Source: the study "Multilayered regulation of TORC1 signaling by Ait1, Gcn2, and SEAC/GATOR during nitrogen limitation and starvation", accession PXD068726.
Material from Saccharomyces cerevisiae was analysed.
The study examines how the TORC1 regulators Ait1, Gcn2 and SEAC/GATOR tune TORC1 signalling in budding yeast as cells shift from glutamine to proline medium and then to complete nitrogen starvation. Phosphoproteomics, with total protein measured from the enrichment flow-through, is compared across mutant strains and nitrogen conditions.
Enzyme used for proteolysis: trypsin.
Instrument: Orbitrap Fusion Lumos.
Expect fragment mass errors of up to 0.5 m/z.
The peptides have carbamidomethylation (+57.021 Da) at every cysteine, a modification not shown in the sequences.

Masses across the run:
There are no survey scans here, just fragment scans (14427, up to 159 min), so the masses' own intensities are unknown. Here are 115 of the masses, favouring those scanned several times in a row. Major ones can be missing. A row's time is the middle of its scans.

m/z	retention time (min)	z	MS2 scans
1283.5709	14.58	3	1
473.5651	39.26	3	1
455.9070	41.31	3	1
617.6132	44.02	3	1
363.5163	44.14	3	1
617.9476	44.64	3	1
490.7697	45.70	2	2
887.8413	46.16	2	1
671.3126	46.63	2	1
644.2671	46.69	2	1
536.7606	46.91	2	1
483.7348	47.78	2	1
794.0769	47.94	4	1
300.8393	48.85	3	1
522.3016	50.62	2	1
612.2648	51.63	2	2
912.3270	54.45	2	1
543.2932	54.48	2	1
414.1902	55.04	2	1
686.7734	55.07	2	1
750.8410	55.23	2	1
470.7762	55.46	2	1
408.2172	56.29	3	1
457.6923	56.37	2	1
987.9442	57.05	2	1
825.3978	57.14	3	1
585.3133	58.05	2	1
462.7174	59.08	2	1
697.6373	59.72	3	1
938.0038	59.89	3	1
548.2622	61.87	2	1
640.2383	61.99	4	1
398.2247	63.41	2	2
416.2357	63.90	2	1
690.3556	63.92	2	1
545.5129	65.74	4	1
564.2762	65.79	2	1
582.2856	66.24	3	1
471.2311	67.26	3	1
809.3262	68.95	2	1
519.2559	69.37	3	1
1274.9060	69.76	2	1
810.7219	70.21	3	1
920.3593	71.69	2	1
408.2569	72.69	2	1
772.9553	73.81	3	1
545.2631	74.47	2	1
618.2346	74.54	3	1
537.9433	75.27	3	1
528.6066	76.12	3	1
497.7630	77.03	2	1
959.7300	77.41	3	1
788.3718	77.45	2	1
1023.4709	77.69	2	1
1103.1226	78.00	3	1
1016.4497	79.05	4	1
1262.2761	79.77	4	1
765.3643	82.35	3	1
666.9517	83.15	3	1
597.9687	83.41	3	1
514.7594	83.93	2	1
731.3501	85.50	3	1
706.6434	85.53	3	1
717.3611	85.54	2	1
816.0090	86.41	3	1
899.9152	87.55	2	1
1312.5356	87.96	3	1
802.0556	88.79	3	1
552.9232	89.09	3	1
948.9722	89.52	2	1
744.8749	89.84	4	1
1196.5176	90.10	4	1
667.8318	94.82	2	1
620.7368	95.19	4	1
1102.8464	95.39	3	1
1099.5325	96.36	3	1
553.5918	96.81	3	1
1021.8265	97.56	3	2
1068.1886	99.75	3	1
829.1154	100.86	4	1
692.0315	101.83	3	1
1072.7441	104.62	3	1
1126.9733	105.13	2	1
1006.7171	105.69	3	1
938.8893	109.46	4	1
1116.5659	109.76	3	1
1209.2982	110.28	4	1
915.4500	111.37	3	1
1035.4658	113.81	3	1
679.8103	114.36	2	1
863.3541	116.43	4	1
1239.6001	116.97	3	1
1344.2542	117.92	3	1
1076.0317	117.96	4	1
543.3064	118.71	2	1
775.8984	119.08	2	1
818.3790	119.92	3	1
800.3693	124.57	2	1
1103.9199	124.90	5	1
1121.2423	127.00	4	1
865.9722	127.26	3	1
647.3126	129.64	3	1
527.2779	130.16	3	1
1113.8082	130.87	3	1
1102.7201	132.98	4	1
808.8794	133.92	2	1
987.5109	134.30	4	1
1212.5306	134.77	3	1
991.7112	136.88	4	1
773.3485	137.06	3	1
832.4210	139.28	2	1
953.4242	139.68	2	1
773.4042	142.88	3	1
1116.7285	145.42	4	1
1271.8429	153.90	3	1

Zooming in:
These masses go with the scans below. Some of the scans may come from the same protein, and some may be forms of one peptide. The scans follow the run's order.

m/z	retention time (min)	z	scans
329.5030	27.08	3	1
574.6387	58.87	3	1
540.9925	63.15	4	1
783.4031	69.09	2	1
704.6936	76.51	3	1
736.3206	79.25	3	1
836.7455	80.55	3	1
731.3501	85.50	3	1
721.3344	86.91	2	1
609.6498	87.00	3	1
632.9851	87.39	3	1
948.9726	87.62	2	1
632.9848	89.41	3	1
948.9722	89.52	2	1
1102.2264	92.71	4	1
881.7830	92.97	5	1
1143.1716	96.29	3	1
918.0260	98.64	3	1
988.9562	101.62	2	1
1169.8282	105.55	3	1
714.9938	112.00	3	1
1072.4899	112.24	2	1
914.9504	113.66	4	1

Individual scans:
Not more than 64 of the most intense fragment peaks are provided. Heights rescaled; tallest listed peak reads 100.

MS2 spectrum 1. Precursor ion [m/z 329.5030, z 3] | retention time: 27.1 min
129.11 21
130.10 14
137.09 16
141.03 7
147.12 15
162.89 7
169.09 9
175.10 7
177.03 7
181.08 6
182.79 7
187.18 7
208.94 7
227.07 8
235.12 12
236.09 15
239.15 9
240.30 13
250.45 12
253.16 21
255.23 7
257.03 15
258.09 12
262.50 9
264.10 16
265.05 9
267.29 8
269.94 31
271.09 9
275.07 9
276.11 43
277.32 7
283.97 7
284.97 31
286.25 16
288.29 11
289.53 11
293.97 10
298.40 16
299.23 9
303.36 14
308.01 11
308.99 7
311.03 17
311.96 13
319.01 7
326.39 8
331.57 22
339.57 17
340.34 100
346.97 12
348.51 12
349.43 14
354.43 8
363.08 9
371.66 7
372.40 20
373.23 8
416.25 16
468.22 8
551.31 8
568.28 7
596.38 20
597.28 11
Call: unassigned

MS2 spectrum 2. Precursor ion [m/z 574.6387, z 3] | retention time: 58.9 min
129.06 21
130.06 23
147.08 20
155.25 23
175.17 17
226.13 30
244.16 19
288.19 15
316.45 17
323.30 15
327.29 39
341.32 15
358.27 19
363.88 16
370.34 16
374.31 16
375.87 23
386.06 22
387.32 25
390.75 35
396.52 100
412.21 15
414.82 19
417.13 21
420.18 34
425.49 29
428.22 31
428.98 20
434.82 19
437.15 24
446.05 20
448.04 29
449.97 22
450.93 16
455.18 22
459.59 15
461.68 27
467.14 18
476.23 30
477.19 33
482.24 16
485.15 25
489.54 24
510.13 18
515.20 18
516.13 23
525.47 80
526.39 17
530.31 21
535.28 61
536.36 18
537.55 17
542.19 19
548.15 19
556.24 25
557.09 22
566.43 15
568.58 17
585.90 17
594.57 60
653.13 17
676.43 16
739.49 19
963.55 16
Call: RS[Phospho]PNPQSLARPPPPK (confidence 65%) / RSPNPQS[Phospho]LARPPPPK (confidence 35%)
Same sequence; the site is what is uncertain.
Fragment assignments, assuming the first: a1 or y1-H2O (129.06); y1-NH3 (130.06); y1 (147.08); b2-H3PO4 or y2-H2O (226.13); y2 (244.16); y3-H2O or b3-H3PO4 (323.30); y3 (341.32); y4-H2O (420.18); b4-H3PO4 (437.15); y13+++ or b9-H3PO4++ (467.14); y5 or b4 (535.28); parent-H3PO4+++ (542.19); y11++ or b10++ (594.57); b14-H3PO4++ (739.49)

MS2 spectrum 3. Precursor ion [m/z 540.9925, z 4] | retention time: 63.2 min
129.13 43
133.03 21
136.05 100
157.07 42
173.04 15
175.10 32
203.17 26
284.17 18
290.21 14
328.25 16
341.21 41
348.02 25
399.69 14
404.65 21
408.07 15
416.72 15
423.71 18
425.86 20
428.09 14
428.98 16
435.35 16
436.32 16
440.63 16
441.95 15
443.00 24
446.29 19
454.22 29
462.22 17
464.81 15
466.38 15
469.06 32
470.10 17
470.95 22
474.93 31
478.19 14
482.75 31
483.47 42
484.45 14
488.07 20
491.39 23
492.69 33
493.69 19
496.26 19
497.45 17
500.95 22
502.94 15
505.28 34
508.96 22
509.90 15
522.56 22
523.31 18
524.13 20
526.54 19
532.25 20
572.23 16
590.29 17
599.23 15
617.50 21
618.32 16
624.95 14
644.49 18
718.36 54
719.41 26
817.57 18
Call: SDSKT[Phospho]PNSGTCEVTYIGHK (confidence 45%) / SDSKTPNS[Phospho]GTCEVTYIGHK (confidence 20%) / SDSKTPNSGT[Phospho]CEVTYIGHK (confidence 15%) / SDS[Phospho]KTPNSGTCEVTYIGHK (confidence 15%)
Same sequence; the site is what is uncertain.
Fragment assignments, assuming the first: y1-H2O (129.13); imm(Y) (136.05); a2 (175.10); b2 (203.17); y2 (284.17); b3 (290.21); y3 (341.21); b9-H3PO4++ (428.98); y4-H2O (436.32); y4 (454.22); b5 (599.23); y5 (617.50); y6 (718.36); y6 iso1 (719.41); y7 (817.57)

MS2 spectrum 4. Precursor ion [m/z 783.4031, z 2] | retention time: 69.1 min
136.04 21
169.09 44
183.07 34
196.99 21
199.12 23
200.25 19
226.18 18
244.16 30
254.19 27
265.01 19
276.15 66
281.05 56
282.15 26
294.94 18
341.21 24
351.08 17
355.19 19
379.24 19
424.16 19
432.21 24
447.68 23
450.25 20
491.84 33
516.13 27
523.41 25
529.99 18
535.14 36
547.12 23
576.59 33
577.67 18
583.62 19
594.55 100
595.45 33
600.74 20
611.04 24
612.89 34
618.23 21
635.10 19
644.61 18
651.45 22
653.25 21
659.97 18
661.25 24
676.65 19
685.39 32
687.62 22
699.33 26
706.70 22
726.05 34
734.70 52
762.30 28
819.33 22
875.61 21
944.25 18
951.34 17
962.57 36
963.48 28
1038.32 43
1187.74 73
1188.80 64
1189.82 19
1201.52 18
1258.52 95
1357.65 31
Call: S[Phospho]PNPQSLARPPPPK (confidence 99%)
Fragment assignments: y2-H2O (226.18); y2 (244.16); b2 (265.01); b3-H3PO4 (281.05); y3 (341.21); a3 (351.08); b3 (379.24); y5 (535.14); y11++ (594.55); b12-H3PO4++ (612.89); y12++ (651.45); parent-H3PO4++ (734.70); y7 (762.30); y8 (875.61); y9 (962.57); y9 iso1 (963.48); y11 (1187.74); y11 iso1 (1188.80)

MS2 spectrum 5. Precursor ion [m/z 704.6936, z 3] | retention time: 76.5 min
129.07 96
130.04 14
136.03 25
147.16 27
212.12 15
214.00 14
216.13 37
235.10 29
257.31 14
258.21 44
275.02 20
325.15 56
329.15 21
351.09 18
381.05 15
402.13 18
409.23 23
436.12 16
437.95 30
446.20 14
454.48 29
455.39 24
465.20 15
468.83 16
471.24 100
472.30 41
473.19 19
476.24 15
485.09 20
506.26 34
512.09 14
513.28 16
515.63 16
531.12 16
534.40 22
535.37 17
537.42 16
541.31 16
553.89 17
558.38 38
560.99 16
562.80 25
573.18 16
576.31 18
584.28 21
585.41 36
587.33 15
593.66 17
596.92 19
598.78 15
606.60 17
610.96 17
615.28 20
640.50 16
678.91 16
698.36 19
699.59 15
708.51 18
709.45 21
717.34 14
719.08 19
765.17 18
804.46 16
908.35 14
Call: SKS[Phospho]AEPHVNSSPNLIPVQK (confidence 85%) / S[Phospho]KSAEPHVNSSPNLIPVQK (confidence 10%)
Same sequence; the site is what is uncertain.
Fragment assignments, assuming the first: y1-H2O (129.07); y1 (147.16); b2 (216.13); y2 (275.02); b7++ (409.23); b4-H2O (436.12); y4 (471.24); y4 iso1 (472.30); b9++ or b15-H3PO4+++ (515.63); b11-H3PO4++ or y15+++ (553.89); y5 (584.28); y11++ (598.78); y8 (908.35)

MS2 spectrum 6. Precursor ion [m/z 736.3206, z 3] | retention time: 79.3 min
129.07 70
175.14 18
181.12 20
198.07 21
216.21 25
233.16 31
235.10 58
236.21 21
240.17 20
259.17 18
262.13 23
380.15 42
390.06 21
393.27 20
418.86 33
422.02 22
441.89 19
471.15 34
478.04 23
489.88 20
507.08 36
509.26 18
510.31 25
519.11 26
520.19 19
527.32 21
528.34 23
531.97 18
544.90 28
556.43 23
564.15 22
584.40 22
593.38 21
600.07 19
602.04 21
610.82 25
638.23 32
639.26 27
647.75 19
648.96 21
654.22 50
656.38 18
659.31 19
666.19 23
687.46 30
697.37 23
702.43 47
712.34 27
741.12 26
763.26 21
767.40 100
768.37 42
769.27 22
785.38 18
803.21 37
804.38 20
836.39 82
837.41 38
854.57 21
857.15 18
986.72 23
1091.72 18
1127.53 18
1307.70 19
Call: HPYEEFPTGSKS[Phospho]PYNMSR (confidence 60%) / HPYEEFPTGS[Phospho]KSPYNMSR (confidence 30%) / HPYEEFPT[Phospho]GSKSPYNMSR (confidence 10%)
Same sequence; the site is what is uncertain.
Fragment assignments, assuming the first: y1 (175.14); b2 (235.10); y2 (262.13); b3-H2O (380.15); y3 (393.27); y7-H3PO4++ (418.86); y4 (507.08); b4 (527.32); b10-H2O++ (564.15); b5-H2O (638.23); y11++ (654.22); b5 (656.38); y12++ (702.43); y6 (767.40); y6 iso1 (768.37); b6 (803.21); b6 iso1 (804.38); y7-H3PO4 (836.39); y7-H3PO4 iso1 (837.41); y16++ or y17-H3PO4++ (986.72)

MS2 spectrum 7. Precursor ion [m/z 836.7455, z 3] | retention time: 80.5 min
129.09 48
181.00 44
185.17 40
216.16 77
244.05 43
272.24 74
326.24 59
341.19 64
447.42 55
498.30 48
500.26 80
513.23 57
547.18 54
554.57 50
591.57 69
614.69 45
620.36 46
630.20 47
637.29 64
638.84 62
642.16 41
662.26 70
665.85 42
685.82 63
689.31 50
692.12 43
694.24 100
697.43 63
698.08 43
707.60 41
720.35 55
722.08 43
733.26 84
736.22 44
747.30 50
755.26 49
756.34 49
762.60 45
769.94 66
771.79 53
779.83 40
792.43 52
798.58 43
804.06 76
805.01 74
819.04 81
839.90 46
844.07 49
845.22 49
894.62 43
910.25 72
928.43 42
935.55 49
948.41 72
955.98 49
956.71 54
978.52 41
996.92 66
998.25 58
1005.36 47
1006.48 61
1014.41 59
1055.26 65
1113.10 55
Call: no reliable match

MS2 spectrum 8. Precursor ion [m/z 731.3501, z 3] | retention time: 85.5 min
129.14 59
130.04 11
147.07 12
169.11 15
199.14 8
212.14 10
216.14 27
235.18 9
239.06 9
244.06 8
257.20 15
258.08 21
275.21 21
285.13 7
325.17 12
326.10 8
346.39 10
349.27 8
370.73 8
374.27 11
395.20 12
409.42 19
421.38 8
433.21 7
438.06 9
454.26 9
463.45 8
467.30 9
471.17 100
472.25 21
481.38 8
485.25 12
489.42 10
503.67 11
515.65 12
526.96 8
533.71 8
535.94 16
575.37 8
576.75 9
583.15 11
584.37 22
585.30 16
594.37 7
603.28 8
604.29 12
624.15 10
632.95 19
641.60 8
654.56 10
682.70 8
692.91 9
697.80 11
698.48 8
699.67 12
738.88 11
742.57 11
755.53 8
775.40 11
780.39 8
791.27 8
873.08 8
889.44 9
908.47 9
Compared with scan 5, this peptide measures about 79.97 Da heavier. Recurring here: that scan's b2, y1, y2, y4, y5 and y8.
Call: SKS[Phospho]AEPHVNSS[Phospho]PNLIPVQK (confidence 80%) / SKS[Phospho]AEPHVNS[Phospho]SPNLIPVQK (confidence 10%)
Same sequence; the site is what is uncertain.
Fragment assignments, assuming the first: y1-H2O (129.14); y1 (147.07); b2-NH3 (199.14); b2 (216.14); y2-H2O (257.20); y2 (275.21); b3-H3PO4 (285.13); y6++ (349.27); y3 (374.27); b4 or y4-NH3 (454.26); y4 (471.17); y4 iso1 (472.25); b5-H3PO4 (485.25); y9-H3PO4++ (489.42); b9++ (515.65); b5 (583.15); y5 (584.37); y8 (908.47)

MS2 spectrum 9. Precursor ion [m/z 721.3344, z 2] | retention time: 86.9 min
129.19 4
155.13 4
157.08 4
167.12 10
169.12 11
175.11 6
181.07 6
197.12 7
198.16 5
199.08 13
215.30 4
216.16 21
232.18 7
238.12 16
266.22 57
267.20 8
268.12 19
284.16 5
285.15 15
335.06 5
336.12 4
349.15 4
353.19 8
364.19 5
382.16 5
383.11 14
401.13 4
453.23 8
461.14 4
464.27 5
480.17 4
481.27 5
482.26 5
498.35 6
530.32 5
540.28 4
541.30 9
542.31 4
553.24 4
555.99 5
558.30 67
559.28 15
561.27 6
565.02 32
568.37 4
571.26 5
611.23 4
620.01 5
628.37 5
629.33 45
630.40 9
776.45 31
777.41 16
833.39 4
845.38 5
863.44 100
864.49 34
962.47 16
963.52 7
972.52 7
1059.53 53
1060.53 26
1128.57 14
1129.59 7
Call: SQS[Phospho]PVSFAPTQGR (confidence 99%)
Fragment assignments: y1-H2O (157.08); y1 (175.11); b2-NH3 (199.08); b2 (216.16); y2 (232.18); b3-H3PO4 (285.15); b4-H3PO4 (382.16); b3 (383.11); y4 (461.14); b4 (480.17); b5-H3PO4 (481.27); y10++ (530.32); y5-H2O (540.28); y5-NH3 (541.30); y5-NH3 iso1 (542.31); y5 (558.30); y5 iso1 (559.28); b5-H2O (561.27); y11-H3PO4++ (565.02); b6-H3PO4 (568.37); y6 (629.33); y6 iso1 (630.40); y7 (776.45); y7 iso1 (777.41); y8-H2O (845.38); y8 (863.44); y8 iso1 (864.49); y9 (962.47); y10 (1059.53); y10 iso1 (1060.53); y11-H3PO4 (1128.57); y11-H3PO4 iso1 (1129.59)

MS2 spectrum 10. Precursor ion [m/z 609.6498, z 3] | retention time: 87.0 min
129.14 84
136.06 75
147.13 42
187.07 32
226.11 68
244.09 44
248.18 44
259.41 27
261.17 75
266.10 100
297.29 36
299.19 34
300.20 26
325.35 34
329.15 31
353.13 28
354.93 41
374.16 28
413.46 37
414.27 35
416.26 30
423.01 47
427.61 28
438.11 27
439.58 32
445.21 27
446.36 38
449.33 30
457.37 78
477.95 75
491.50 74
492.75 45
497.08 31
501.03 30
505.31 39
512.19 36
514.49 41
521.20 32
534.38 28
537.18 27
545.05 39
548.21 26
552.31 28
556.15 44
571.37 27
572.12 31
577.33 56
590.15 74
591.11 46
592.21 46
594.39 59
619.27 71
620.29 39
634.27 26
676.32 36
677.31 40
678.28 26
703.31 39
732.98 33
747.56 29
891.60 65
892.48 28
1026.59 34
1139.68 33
Call: GAHPGAVLLS[Phospho]PQSSAINK (confidence 90%)
Fragment assignments: b2 or y1-H2O (129.14); y1 (147.13); y2 (261.17); b3 (266.10); y3 (374.16); y4 (445.21); parent-H3PO4+++ (577.33); b7 (590.15); y6 or y11++ (619.27); b8 (703.31); y14++ (732.98); y7 (747.56)

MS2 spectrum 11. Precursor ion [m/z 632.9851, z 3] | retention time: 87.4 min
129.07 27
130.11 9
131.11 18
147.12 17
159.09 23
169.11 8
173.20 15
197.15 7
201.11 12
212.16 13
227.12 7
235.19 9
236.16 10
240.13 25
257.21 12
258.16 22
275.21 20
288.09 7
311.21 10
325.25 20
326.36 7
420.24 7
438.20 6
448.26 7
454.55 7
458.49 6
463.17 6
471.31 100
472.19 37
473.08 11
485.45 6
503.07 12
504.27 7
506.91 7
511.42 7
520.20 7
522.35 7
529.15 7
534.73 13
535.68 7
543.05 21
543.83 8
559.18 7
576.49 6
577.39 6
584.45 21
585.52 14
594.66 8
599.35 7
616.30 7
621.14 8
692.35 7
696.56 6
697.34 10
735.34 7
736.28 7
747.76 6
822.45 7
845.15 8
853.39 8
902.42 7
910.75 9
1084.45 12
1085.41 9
Relative to scan 5, this peptide measures about 215.13 Da lighter. The peaks in common include that scan's y1, y2, y4 and y5.
Call: SAEPHVNSS[Phospho]PNLIPVQK (confidence 90%) / SAEPHVNS[Phospho]SPNLIPVQK (confidence 10%)
Same sequence; the site is what is uncertain.
Fragment assignments, assuming the first: y1-H2O (129.07); a2 (131.11); y1 (147.12); b2 (159.09); y4++ (236.16); y2-H2O (257.21); y2-NH3 (258.16); y2 (275.21); b3 (288.09); b6++ (311.21); y4 (471.31); y4 iso1 (472.19); b5 (522.35); b10-H2O++ (534.73); y5 (584.45); y6 (697.34); b7 (735.34); b8 (822.45)

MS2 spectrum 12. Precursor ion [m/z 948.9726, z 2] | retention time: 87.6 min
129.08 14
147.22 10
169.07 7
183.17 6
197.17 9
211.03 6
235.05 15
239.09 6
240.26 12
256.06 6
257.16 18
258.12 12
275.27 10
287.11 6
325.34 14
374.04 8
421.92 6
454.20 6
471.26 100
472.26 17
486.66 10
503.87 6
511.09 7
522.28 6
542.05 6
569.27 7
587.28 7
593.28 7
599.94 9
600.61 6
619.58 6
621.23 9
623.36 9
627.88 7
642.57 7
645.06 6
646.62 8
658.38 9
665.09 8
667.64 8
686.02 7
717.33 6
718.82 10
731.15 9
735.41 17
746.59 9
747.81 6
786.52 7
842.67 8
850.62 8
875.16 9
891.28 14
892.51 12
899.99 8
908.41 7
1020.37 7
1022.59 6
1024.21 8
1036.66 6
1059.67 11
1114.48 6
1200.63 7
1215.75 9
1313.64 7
The same neutral mass as scan 11, in a different charge state and at about the same time. The peaks in common include scan 11's b5, b7, y1, y2 and y4.
Call: SAEPHVNSS[Phospho]PNLIPVQK (confidence 70%) / SAEPHVNS[Phospho]SPNLIPVQK (confidence 30%)
Same sequence; the site is what is uncertain.
Fragment assignments, assuming the first: y1-H2O (129.08); y1 (147.22); y2-H2O (257.16); y2 (275.27); y4-NH3 (454.20); y4 (471.26); y4 iso1 (472.26); b5 (522.28); a6 (593.28); b6 (621.23); b13-H3PO4++ (665.09); b7-H2O (717.33); b7 (735.41); b9-H3PO4 (891.28); b11 (1200.63); b12-H3PO4 (1215.75); b12 (1313.64)

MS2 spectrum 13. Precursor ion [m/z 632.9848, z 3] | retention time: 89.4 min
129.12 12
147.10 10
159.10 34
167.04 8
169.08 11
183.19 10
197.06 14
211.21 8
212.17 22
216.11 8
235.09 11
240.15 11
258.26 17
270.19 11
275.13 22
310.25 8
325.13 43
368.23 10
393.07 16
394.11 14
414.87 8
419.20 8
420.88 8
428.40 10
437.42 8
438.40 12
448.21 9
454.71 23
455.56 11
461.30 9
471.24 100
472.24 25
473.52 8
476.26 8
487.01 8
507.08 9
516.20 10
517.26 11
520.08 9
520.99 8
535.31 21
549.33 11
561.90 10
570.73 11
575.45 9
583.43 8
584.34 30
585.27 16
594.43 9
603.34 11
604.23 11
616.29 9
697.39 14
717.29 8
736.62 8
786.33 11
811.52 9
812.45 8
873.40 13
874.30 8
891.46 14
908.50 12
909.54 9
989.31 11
Same precursor as scan 11, but 2 min later. Recurring here: scan 11's b2, y1, y2, y4, y5 and y6.
Call: SAEPHVNSS[Phospho]PNLIPVQK (confidence 50%) / SAEPHVNS[Phospho]SPNLIPVQK (confidence 45%)
Same sequence; the site is what is uncertain.
Fragment assignments, assuming the first: y1 (147.10); b2 (159.10); y2 (275.13); b7++ (368.23); y8++ (454.71); y4 (471.24); y4 iso1 (472.24); y5 (584.34); y5 iso1 (585.27); y16+++ or b6-NH3 (604.23); y6 (697.39); b7-H2O (717.29); y7 (811.52); y8 (908.50); y8 iso1 (909.54); b9 (989.31)

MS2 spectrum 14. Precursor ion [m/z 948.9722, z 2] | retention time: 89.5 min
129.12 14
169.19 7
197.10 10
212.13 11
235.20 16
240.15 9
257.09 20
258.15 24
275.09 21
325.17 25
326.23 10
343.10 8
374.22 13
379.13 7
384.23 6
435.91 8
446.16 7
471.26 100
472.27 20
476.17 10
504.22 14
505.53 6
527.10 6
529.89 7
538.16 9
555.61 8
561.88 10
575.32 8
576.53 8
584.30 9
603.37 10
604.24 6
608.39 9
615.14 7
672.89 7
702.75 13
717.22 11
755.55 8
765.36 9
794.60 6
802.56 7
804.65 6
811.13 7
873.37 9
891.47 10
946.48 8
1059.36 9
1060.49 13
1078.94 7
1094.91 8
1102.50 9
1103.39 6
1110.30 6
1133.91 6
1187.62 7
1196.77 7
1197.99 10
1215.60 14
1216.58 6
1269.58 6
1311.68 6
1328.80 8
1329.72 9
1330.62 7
Same neutral mass as scan 11, in a different charge state, but 2 min later. A modification may sit on another residue here, which would move the fragments between the two sites. Recurring here: scan 11's y2, y4 and y5.
Call: S[Phospho]AEPHVNSSPNLIPVQK (confidence 75%) / SAEPHVNSS[Phospho]PNLIPVQK (confidence 15%)
Same sequence; the site is what is uncertain.
Fragment assignments, assuming the first: y1-H2O (129.12); y2-H2O (257.09); y2-NH3 (258.15); y2 (275.09); y3 (374.22); y4 (471.26); y4 iso1 (472.27); b5-H3PO4 (504.22); y5 (584.30); b6-H3PO4 (603.37); b12-H3PO4++ (608.39); b7-H3PO4 (717.22); y14++ (765.36); b9-H3PO4 or y8-NH3 (891.47); b11-H3PO4 (1102.50); b11-H3PO4 iso1 (1103.39); y11 (1196.77); b12-H3PO4 (1215.60); b12-H3PO4 iso1 (1216.58); b13-H3PO4 (1328.80)

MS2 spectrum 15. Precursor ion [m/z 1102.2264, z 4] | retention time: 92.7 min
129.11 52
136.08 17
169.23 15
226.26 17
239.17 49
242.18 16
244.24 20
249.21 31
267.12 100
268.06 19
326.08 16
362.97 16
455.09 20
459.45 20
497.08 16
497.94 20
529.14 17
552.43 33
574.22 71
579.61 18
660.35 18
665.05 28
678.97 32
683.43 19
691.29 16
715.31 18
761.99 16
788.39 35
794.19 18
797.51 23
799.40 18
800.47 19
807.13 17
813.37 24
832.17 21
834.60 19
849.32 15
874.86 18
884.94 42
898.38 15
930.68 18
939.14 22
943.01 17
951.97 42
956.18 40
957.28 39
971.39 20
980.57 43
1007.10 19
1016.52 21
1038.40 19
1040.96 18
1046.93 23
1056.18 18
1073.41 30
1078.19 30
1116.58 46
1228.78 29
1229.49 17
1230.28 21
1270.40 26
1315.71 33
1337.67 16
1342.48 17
Call: HEPYS[Phospho]QRFGS[Phospho]DTDDDDIDLKPVEGGKDPDNQSLPNSEK selected as M+1 (confidence 25%) / HEPY[Phospho]SQRFGS[Phospho]DTDDDDIDLKPVEGGKDPDNQSLPNSEK selected as M+1 (confidence 15%) / HEPY[Phospho]S[Phospho]QRFGSDTDDDDIDLKPVEGGKDPDNQSLPNSEK selected as M+1 (confidence 15%) / HEPYS[Phospho]QRFGSDT[Phospho]DDDDIDLKPVEGGKDPDNQSLPNSEK selected as M+1 (confidence 10%) / none of these (confidence 35%)
Same sequence; the site is what is uncertain.
Fragment assignments, assuming the first: y1-H2O (129.11); imm(Y) (136.08); a2 or y4++ (239.17); b2 (267.12); b6-H3PO4++ or y3 (362.97); y5 (574.22); y22+++ or a6 (794.19); b14-H3PO4++ (849.32); b14++ (898.38); y18++ or b15++ (956.18); y9 (1016.52); y11 (1228.78)

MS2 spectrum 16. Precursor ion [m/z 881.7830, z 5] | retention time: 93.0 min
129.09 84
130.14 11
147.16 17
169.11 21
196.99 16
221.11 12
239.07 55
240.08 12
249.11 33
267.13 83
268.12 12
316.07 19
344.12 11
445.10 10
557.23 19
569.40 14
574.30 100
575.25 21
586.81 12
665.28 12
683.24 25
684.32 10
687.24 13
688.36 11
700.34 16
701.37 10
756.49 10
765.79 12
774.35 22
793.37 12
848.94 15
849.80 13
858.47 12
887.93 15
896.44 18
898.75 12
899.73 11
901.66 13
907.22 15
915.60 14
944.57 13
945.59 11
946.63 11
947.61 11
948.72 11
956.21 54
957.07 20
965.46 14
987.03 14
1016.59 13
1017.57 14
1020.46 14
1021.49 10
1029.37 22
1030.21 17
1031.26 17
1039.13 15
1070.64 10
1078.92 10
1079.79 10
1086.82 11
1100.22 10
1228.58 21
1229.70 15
Call: HEPYS[Phospho]QRFGS[Phospho]DTDDDDIDLKPVEGGKDPDNQSLPNSEK (confidence 25%) / HEPYS[Phospho]QRFGSDT[Phospho]DDDDIDLKPVEGGKDPDNQSLPNSEK (confidence 15%) / HEPYSQRFGS[Phospho]DT[Phospho]DDDDIDLKPVEGGKDPDNQSLPNSEK (confidence 15%) / HEPY[Phospho]SQRFGS[Phospho]DTDDDDIDLKPVEGGKDPDNQSLPNSEK (confidence 15%) / none of these (confidence 30%)
Same sequence; the site is what is uncertain.
Fragment assignments, assuming the first: y1-H2O (129.09); y1 (147.16); a2 (239.07); b2-H2O (249.11); b2 (267.13); y5-NH3 (557.23); y5 (574.30); y5 iso1 (575.25); y6 (687.24); y7 (774.35); y15++ (793.37); y18++ or b15++ (956.21); y9 (1016.59); y11 (1228.58); y11 iso1 (1229.70)

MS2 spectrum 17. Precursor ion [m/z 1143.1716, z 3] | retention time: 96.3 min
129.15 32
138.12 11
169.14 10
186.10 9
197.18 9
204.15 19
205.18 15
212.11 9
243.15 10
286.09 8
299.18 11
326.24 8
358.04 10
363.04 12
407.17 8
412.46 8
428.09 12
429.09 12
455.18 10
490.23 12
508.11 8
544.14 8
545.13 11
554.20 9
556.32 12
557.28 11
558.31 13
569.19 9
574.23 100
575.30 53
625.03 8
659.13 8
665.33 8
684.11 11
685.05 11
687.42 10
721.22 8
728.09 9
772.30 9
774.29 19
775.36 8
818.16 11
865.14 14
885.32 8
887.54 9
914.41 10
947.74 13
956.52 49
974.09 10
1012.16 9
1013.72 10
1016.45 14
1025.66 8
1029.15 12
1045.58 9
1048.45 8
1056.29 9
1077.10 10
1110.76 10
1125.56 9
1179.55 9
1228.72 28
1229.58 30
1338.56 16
Call: FGSDT[Phospho]DDDDIDLKPVEGGKDPDNQSLPNSEK (confidence 70%) / FGS[Phospho]DTDDDDIDLKPVEGGKDPDNQSLPNSEK (confidence 20%)
Same sequence; the site is what is uncertain.
Fragment assignments, assuming the first: y1-H2O (129.15); y3 (363.04); b4 (407.17); b5-H3PO4 (490.23); y5-H2O (556.32); y5 (574.23); b6-H2O (685.05); y6 (687.42); y7 (774.29); y7 iso1 (775.36); b7 (818.16); y8-NH3 or b24+++ (885.32); y26+++ or y18-NH3++ (947.74); y9 (1016.45); b9 (1048.45); parent-H3PO4+++ (1110.76); y11 (1228.72)

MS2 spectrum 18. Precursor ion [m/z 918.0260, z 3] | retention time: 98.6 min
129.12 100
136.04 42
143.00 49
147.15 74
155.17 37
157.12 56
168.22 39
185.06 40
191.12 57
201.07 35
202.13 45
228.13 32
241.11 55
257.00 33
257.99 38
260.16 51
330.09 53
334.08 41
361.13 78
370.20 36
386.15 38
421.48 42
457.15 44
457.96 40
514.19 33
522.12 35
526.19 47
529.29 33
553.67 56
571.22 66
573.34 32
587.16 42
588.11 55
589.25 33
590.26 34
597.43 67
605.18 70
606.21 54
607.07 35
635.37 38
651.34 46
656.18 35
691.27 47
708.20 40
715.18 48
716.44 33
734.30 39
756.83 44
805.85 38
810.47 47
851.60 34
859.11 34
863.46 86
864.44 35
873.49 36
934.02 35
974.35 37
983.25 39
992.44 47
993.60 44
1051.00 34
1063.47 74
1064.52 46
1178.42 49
Call: SMDSNAIAEEQDS[Phospho]DDAEEEDETLK selected as M+1 (confidence 95%)
Fragment assignments: y1-H2O (129.12); y1 (147.15); a2 (191.12); y2 (260.16); b3 (334.08); y3 (361.13); y5 (605.18); y6 (734.30); y7 (863.46); y7 iso1 (864.44); y8 (992.44); y9 (1063.47); y9 iso1 (1064.52); y10 (1178.42)

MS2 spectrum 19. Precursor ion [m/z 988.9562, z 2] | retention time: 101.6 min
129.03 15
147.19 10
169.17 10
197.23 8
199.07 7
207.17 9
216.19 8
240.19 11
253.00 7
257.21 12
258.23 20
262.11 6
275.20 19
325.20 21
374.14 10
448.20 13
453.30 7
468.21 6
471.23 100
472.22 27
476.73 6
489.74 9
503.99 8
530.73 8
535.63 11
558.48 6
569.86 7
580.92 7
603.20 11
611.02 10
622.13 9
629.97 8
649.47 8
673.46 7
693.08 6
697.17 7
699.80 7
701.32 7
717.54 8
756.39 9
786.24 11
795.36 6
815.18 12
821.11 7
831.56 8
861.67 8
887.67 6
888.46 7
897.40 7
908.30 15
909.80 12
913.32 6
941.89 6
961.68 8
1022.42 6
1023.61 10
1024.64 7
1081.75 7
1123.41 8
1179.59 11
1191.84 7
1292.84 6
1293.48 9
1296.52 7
Relative to scan 11, the neutral mass is about 79.96 Da heavier. Shared peaks include scan 11's y1, y2 and y4. Shifted by that mass: that scan's b7 to 815.18.
Call: S[Phospho]AEPHVNSS[Phospho]PNLIPVQK (confidence 70%) / S[Phospho]AEPHVNS[Phospho]SPNLIPVQK (confidence 25%)
Same sequence; the site is what is uncertain.
Fragment assignments, assuming the first: y1-H2O (129.03); y1 (147.19); y2-H2O (257.21); y2 (275.20); y3 (374.14); y4-H2O (453.30); y4 (471.23); y4 iso1 (472.22); b5-H3PO4 (503.99); b6-H3PO4 (603.20); y11-H2O++ (629.97); b6 (701.32); y14-H3PO4++ (756.39); b7 (815.18); y15-H3PO4++ (821.11); y8 (908.30)

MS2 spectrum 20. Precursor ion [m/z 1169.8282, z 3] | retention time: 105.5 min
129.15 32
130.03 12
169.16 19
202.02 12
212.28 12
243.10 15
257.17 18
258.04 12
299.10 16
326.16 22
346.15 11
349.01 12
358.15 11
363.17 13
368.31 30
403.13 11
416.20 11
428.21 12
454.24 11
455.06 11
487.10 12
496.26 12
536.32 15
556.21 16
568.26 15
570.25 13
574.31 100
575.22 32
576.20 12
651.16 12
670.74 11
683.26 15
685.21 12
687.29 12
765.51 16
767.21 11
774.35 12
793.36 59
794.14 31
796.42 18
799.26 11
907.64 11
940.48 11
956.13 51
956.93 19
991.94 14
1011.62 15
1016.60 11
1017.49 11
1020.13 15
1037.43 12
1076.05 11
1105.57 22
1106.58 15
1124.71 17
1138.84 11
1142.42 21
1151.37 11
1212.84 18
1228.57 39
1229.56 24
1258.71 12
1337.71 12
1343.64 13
Call: FGS[Phospho]DT[Phospho]DDDDIDLKPVEGGKDPDNQSLPNSEK (confidence 99%)
Fragment assignments: y1-H2O (129.15); y3-NH3 (346.15); y3 (363.17); b4 (487.10); y5-H2O (556.21); b5-H3PO4 (570.25); y5 (574.31); y5 iso1 (575.22); b6-H3PO4 (685.21); y6 (687.29); y7 (774.35); y15++ (793.36); b13++ or b14-H3PO4++ (799.26); y17++ (907.64); y18++ (956.13); y9 (1016.60); y19++ (1020.13); y11 (1228.57); y11 iso1 (1229.56); y12 (1343.64)

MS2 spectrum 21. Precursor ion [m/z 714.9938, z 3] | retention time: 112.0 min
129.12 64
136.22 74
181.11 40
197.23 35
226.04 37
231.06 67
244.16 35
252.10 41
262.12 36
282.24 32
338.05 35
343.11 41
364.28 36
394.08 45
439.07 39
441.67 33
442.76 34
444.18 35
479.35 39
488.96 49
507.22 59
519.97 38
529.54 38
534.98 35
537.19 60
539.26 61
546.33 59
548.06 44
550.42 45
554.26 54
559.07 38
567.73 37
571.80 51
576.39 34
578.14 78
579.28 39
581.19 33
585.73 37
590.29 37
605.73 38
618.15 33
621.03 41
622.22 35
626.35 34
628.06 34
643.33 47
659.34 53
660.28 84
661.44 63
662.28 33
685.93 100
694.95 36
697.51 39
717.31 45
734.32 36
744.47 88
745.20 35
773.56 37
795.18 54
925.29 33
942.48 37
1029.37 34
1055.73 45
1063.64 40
Call: TEYLAPPPLSEEQAS[Phospho]STDK (confidence 40%) / TEYLAPPPLSEEQASS[Phospho]TDK (confidence 35%) / TEYLAPPPLSEEQASST[Phospho]DK (confidence 15%) / TEYLAPPPLS[Phospho]EEQASSTDK (confidence 5%)
Same sequence; the site is what is uncertain.
Fragment assignments, assuming the first: imm(Y) (136.22); b2 (231.06); y2 (262.12); b3 (394.08); b4 (507.22); b5 (578.14); b5 iso1 (579.28); y10++ (581.19)

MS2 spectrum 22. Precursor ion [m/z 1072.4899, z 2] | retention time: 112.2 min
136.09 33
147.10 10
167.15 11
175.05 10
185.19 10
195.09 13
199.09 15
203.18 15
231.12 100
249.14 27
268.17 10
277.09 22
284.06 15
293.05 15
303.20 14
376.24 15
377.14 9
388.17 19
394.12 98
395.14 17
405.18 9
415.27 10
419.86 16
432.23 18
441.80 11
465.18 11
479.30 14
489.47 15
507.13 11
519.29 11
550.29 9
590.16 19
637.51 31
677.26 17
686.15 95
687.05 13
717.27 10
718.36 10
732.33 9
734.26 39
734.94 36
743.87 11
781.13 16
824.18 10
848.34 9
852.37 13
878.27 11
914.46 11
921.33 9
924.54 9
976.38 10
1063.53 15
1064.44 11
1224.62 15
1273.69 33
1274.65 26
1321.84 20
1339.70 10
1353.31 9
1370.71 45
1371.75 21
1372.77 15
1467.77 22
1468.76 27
Call: TEYLAPPPLSEEQASS[Phospho]TDK selected as M+1 (confidence 50%) / TEYLAPPPLSEEQASST[Phospho]DK selected as M+1 (confidence 25%) / TEYLAPPPLSEEQAS[Phospho]STDK selected as M+1 (confidence 20%)
Same sequence; the site is what is uncertain.
Fragment assignments, assuming the first: imm(Y) (136.09); y1 (147.10); a2 (203.18); b2 (231.12); b3-H2O (376.24); b3 (394.12); b3 iso1 (395.14); y4-H3PO4 (432.23); a4 (479.30); b4-H2O (489.47); b4 (507.13); y5-H3PO4 (519.29); a5 (550.29); y12-H3PO4++ (637.51); y13-H3PO4++ or y12++ (686.15); y7-H3PO4 (718.36); y13++ (734.94); y9-H3PO4 (976.38); y12-H3PO4 (1273.69); y13-H3PO4 (1370.71); y14-H3PO4 (1467.77); y13 (1468.76)

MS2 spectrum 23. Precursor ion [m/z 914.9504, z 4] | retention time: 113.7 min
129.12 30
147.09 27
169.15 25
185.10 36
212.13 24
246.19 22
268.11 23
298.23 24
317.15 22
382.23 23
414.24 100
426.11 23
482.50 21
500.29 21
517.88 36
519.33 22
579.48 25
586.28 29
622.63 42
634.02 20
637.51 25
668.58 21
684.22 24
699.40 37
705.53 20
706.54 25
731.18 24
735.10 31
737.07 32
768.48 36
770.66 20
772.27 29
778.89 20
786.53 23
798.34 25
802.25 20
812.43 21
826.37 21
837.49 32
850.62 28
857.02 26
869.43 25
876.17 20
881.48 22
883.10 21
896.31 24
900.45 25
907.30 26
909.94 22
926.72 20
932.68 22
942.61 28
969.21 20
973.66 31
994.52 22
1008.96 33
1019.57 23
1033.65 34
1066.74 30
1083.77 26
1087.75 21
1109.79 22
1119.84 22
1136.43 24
Call: SPNSNLAGHQSMADNPAELSDALKNS[Phospho]NILTAPAVK selected as M+1 (confidence 60%) / SPNSNLAGHQSMADNPAELS[Phospho]DALKNSNILTAPAVK selected as M+1 (confidence 15%) / SPNSNLAGHQS[Phospho]MADNPAELSDALKNSNILTAPAVK selected as M+1 (confidence 15%) / SPNS[Phospho]NLAGHQSMADNPAELSDALKNSNILTAPAVK selected as M+1 (confidence 5%)
Same sequence; the site is what is uncertain.
Fragment assignments, assuming the first: y1-H2O (129.12); y1 (147.09); b2 (185.10); y2 (246.19); y3 (317.15); y4 (414.24); b5 (500.29); y6 (586.28); y12++ (668.58); b7 (684.22); y7 (699.40); y8 (812.43); y19-H3PO4++ (969.21); y18-H2O++ (973.66); y20++ (1066.74)

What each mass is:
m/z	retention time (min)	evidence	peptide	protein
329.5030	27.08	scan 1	unassigned	-
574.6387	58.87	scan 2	RS[Phospho]PNPQSLARPPPPK (site uncertain)	CTK1
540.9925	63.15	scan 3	SDSKT[Phospho]PNSGTCEVTYIGHK (site uncertain)	TUP1
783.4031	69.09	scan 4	S[Phospho]PNPQSLARPPPPK	CTK1
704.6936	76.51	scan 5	SKS[Phospho]AEPHVNSSPNLIPVQK (site uncertain)	VTS1
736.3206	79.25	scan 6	HPYEEFPTGSKS[Phospho]PYNMSR (site uncertain)	VTS1
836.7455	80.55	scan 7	unassigned	-
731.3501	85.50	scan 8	SKS[Phospho]AEPHVNSS[Phospho]PNLIPVQK (site uncertain)	VTS1
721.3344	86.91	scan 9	SQS[Phospho]PVSFAPTQGR	USA1
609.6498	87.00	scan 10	GAHPGAVLLS[Phospho]PQSSAINK	VTS1
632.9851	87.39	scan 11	SAEPHVNSS[Phospho]PNLIPVQK (site uncertain)	VTS1
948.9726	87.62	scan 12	SAEPHVNSS[Phospho]PNLIPVQK (site uncertain)	VTS1
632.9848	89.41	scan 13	SAEPHVNSS[Phospho]PNLIPVQK (site uncertain)	VTS1
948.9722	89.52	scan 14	S[Phospho]AEPHVNSSPNLIPVQK (site uncertain)	VTS1
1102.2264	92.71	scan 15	HEPYS[Phospho]QRFGS[Phospho]DTDDDDIDLKPVEGGKDPDNQSLPNSEK selected as M+1 (only a guess)	CST6, if the peptide is right
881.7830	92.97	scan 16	HEPYS[Phospho]QRFGS[Phospho]DTDDDDIDLKPVEGGKDPDNQSLPNSEK (only a guess)	CST6, if the peptide is right
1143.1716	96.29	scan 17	FGSDT[Phospho]DDDDIDLKPVEGGKDPDNQSLPNSEK (site uncertain)	CST6
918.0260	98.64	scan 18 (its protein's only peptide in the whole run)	SMDSNAIAEEQDS[Phospho]DDAEEEDETLK selected as M+1	ATG1 (rests on one peptide)
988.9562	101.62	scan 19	S[Phospho]AEPHVNSS[Phospho]PNLIPVQK (site uncertain)	VTS1
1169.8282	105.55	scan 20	FGS[Phospho]DT[Phospho]DDDDIDLKPVEGGKDPDNQSLPNSEK	CST6
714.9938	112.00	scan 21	TEYLAPPPLSEEQAS[Phospho]STDK (site uncertain)	RCR2
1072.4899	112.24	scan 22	TEYLAPPPLSEEQASS[Phospho]TDK selected as M+1 (site uncertain)	RCR2
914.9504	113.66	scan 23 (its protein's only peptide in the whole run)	SPNSNLAGHQSMADNPAELSDALKNS[Phospho]NILTAPAVK selected as M+1 (site uncertain)	ATG1 (rests on one peptide)

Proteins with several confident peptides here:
- Scans 2 and 4: 2 peptides of CTD kinase subunit alpha (CTK1, Q03957). These scans cover residues 25-39 of its 528 residues.
- Scans 5, 6, 8, 10, 11, 12, 13, 14 and 19: 4 peptides of RNA-binding protein VTS1 (VTS1, Q08831). These scans cover residues 3-38 and 309-327 of its 523 residues.
- Scans 18 and 23: 2 peptides of Serine/threonine-protein kinase ATG1 (ATG1, P53104). These scans cover residues 365-399 and 635-658 of its 897 residues.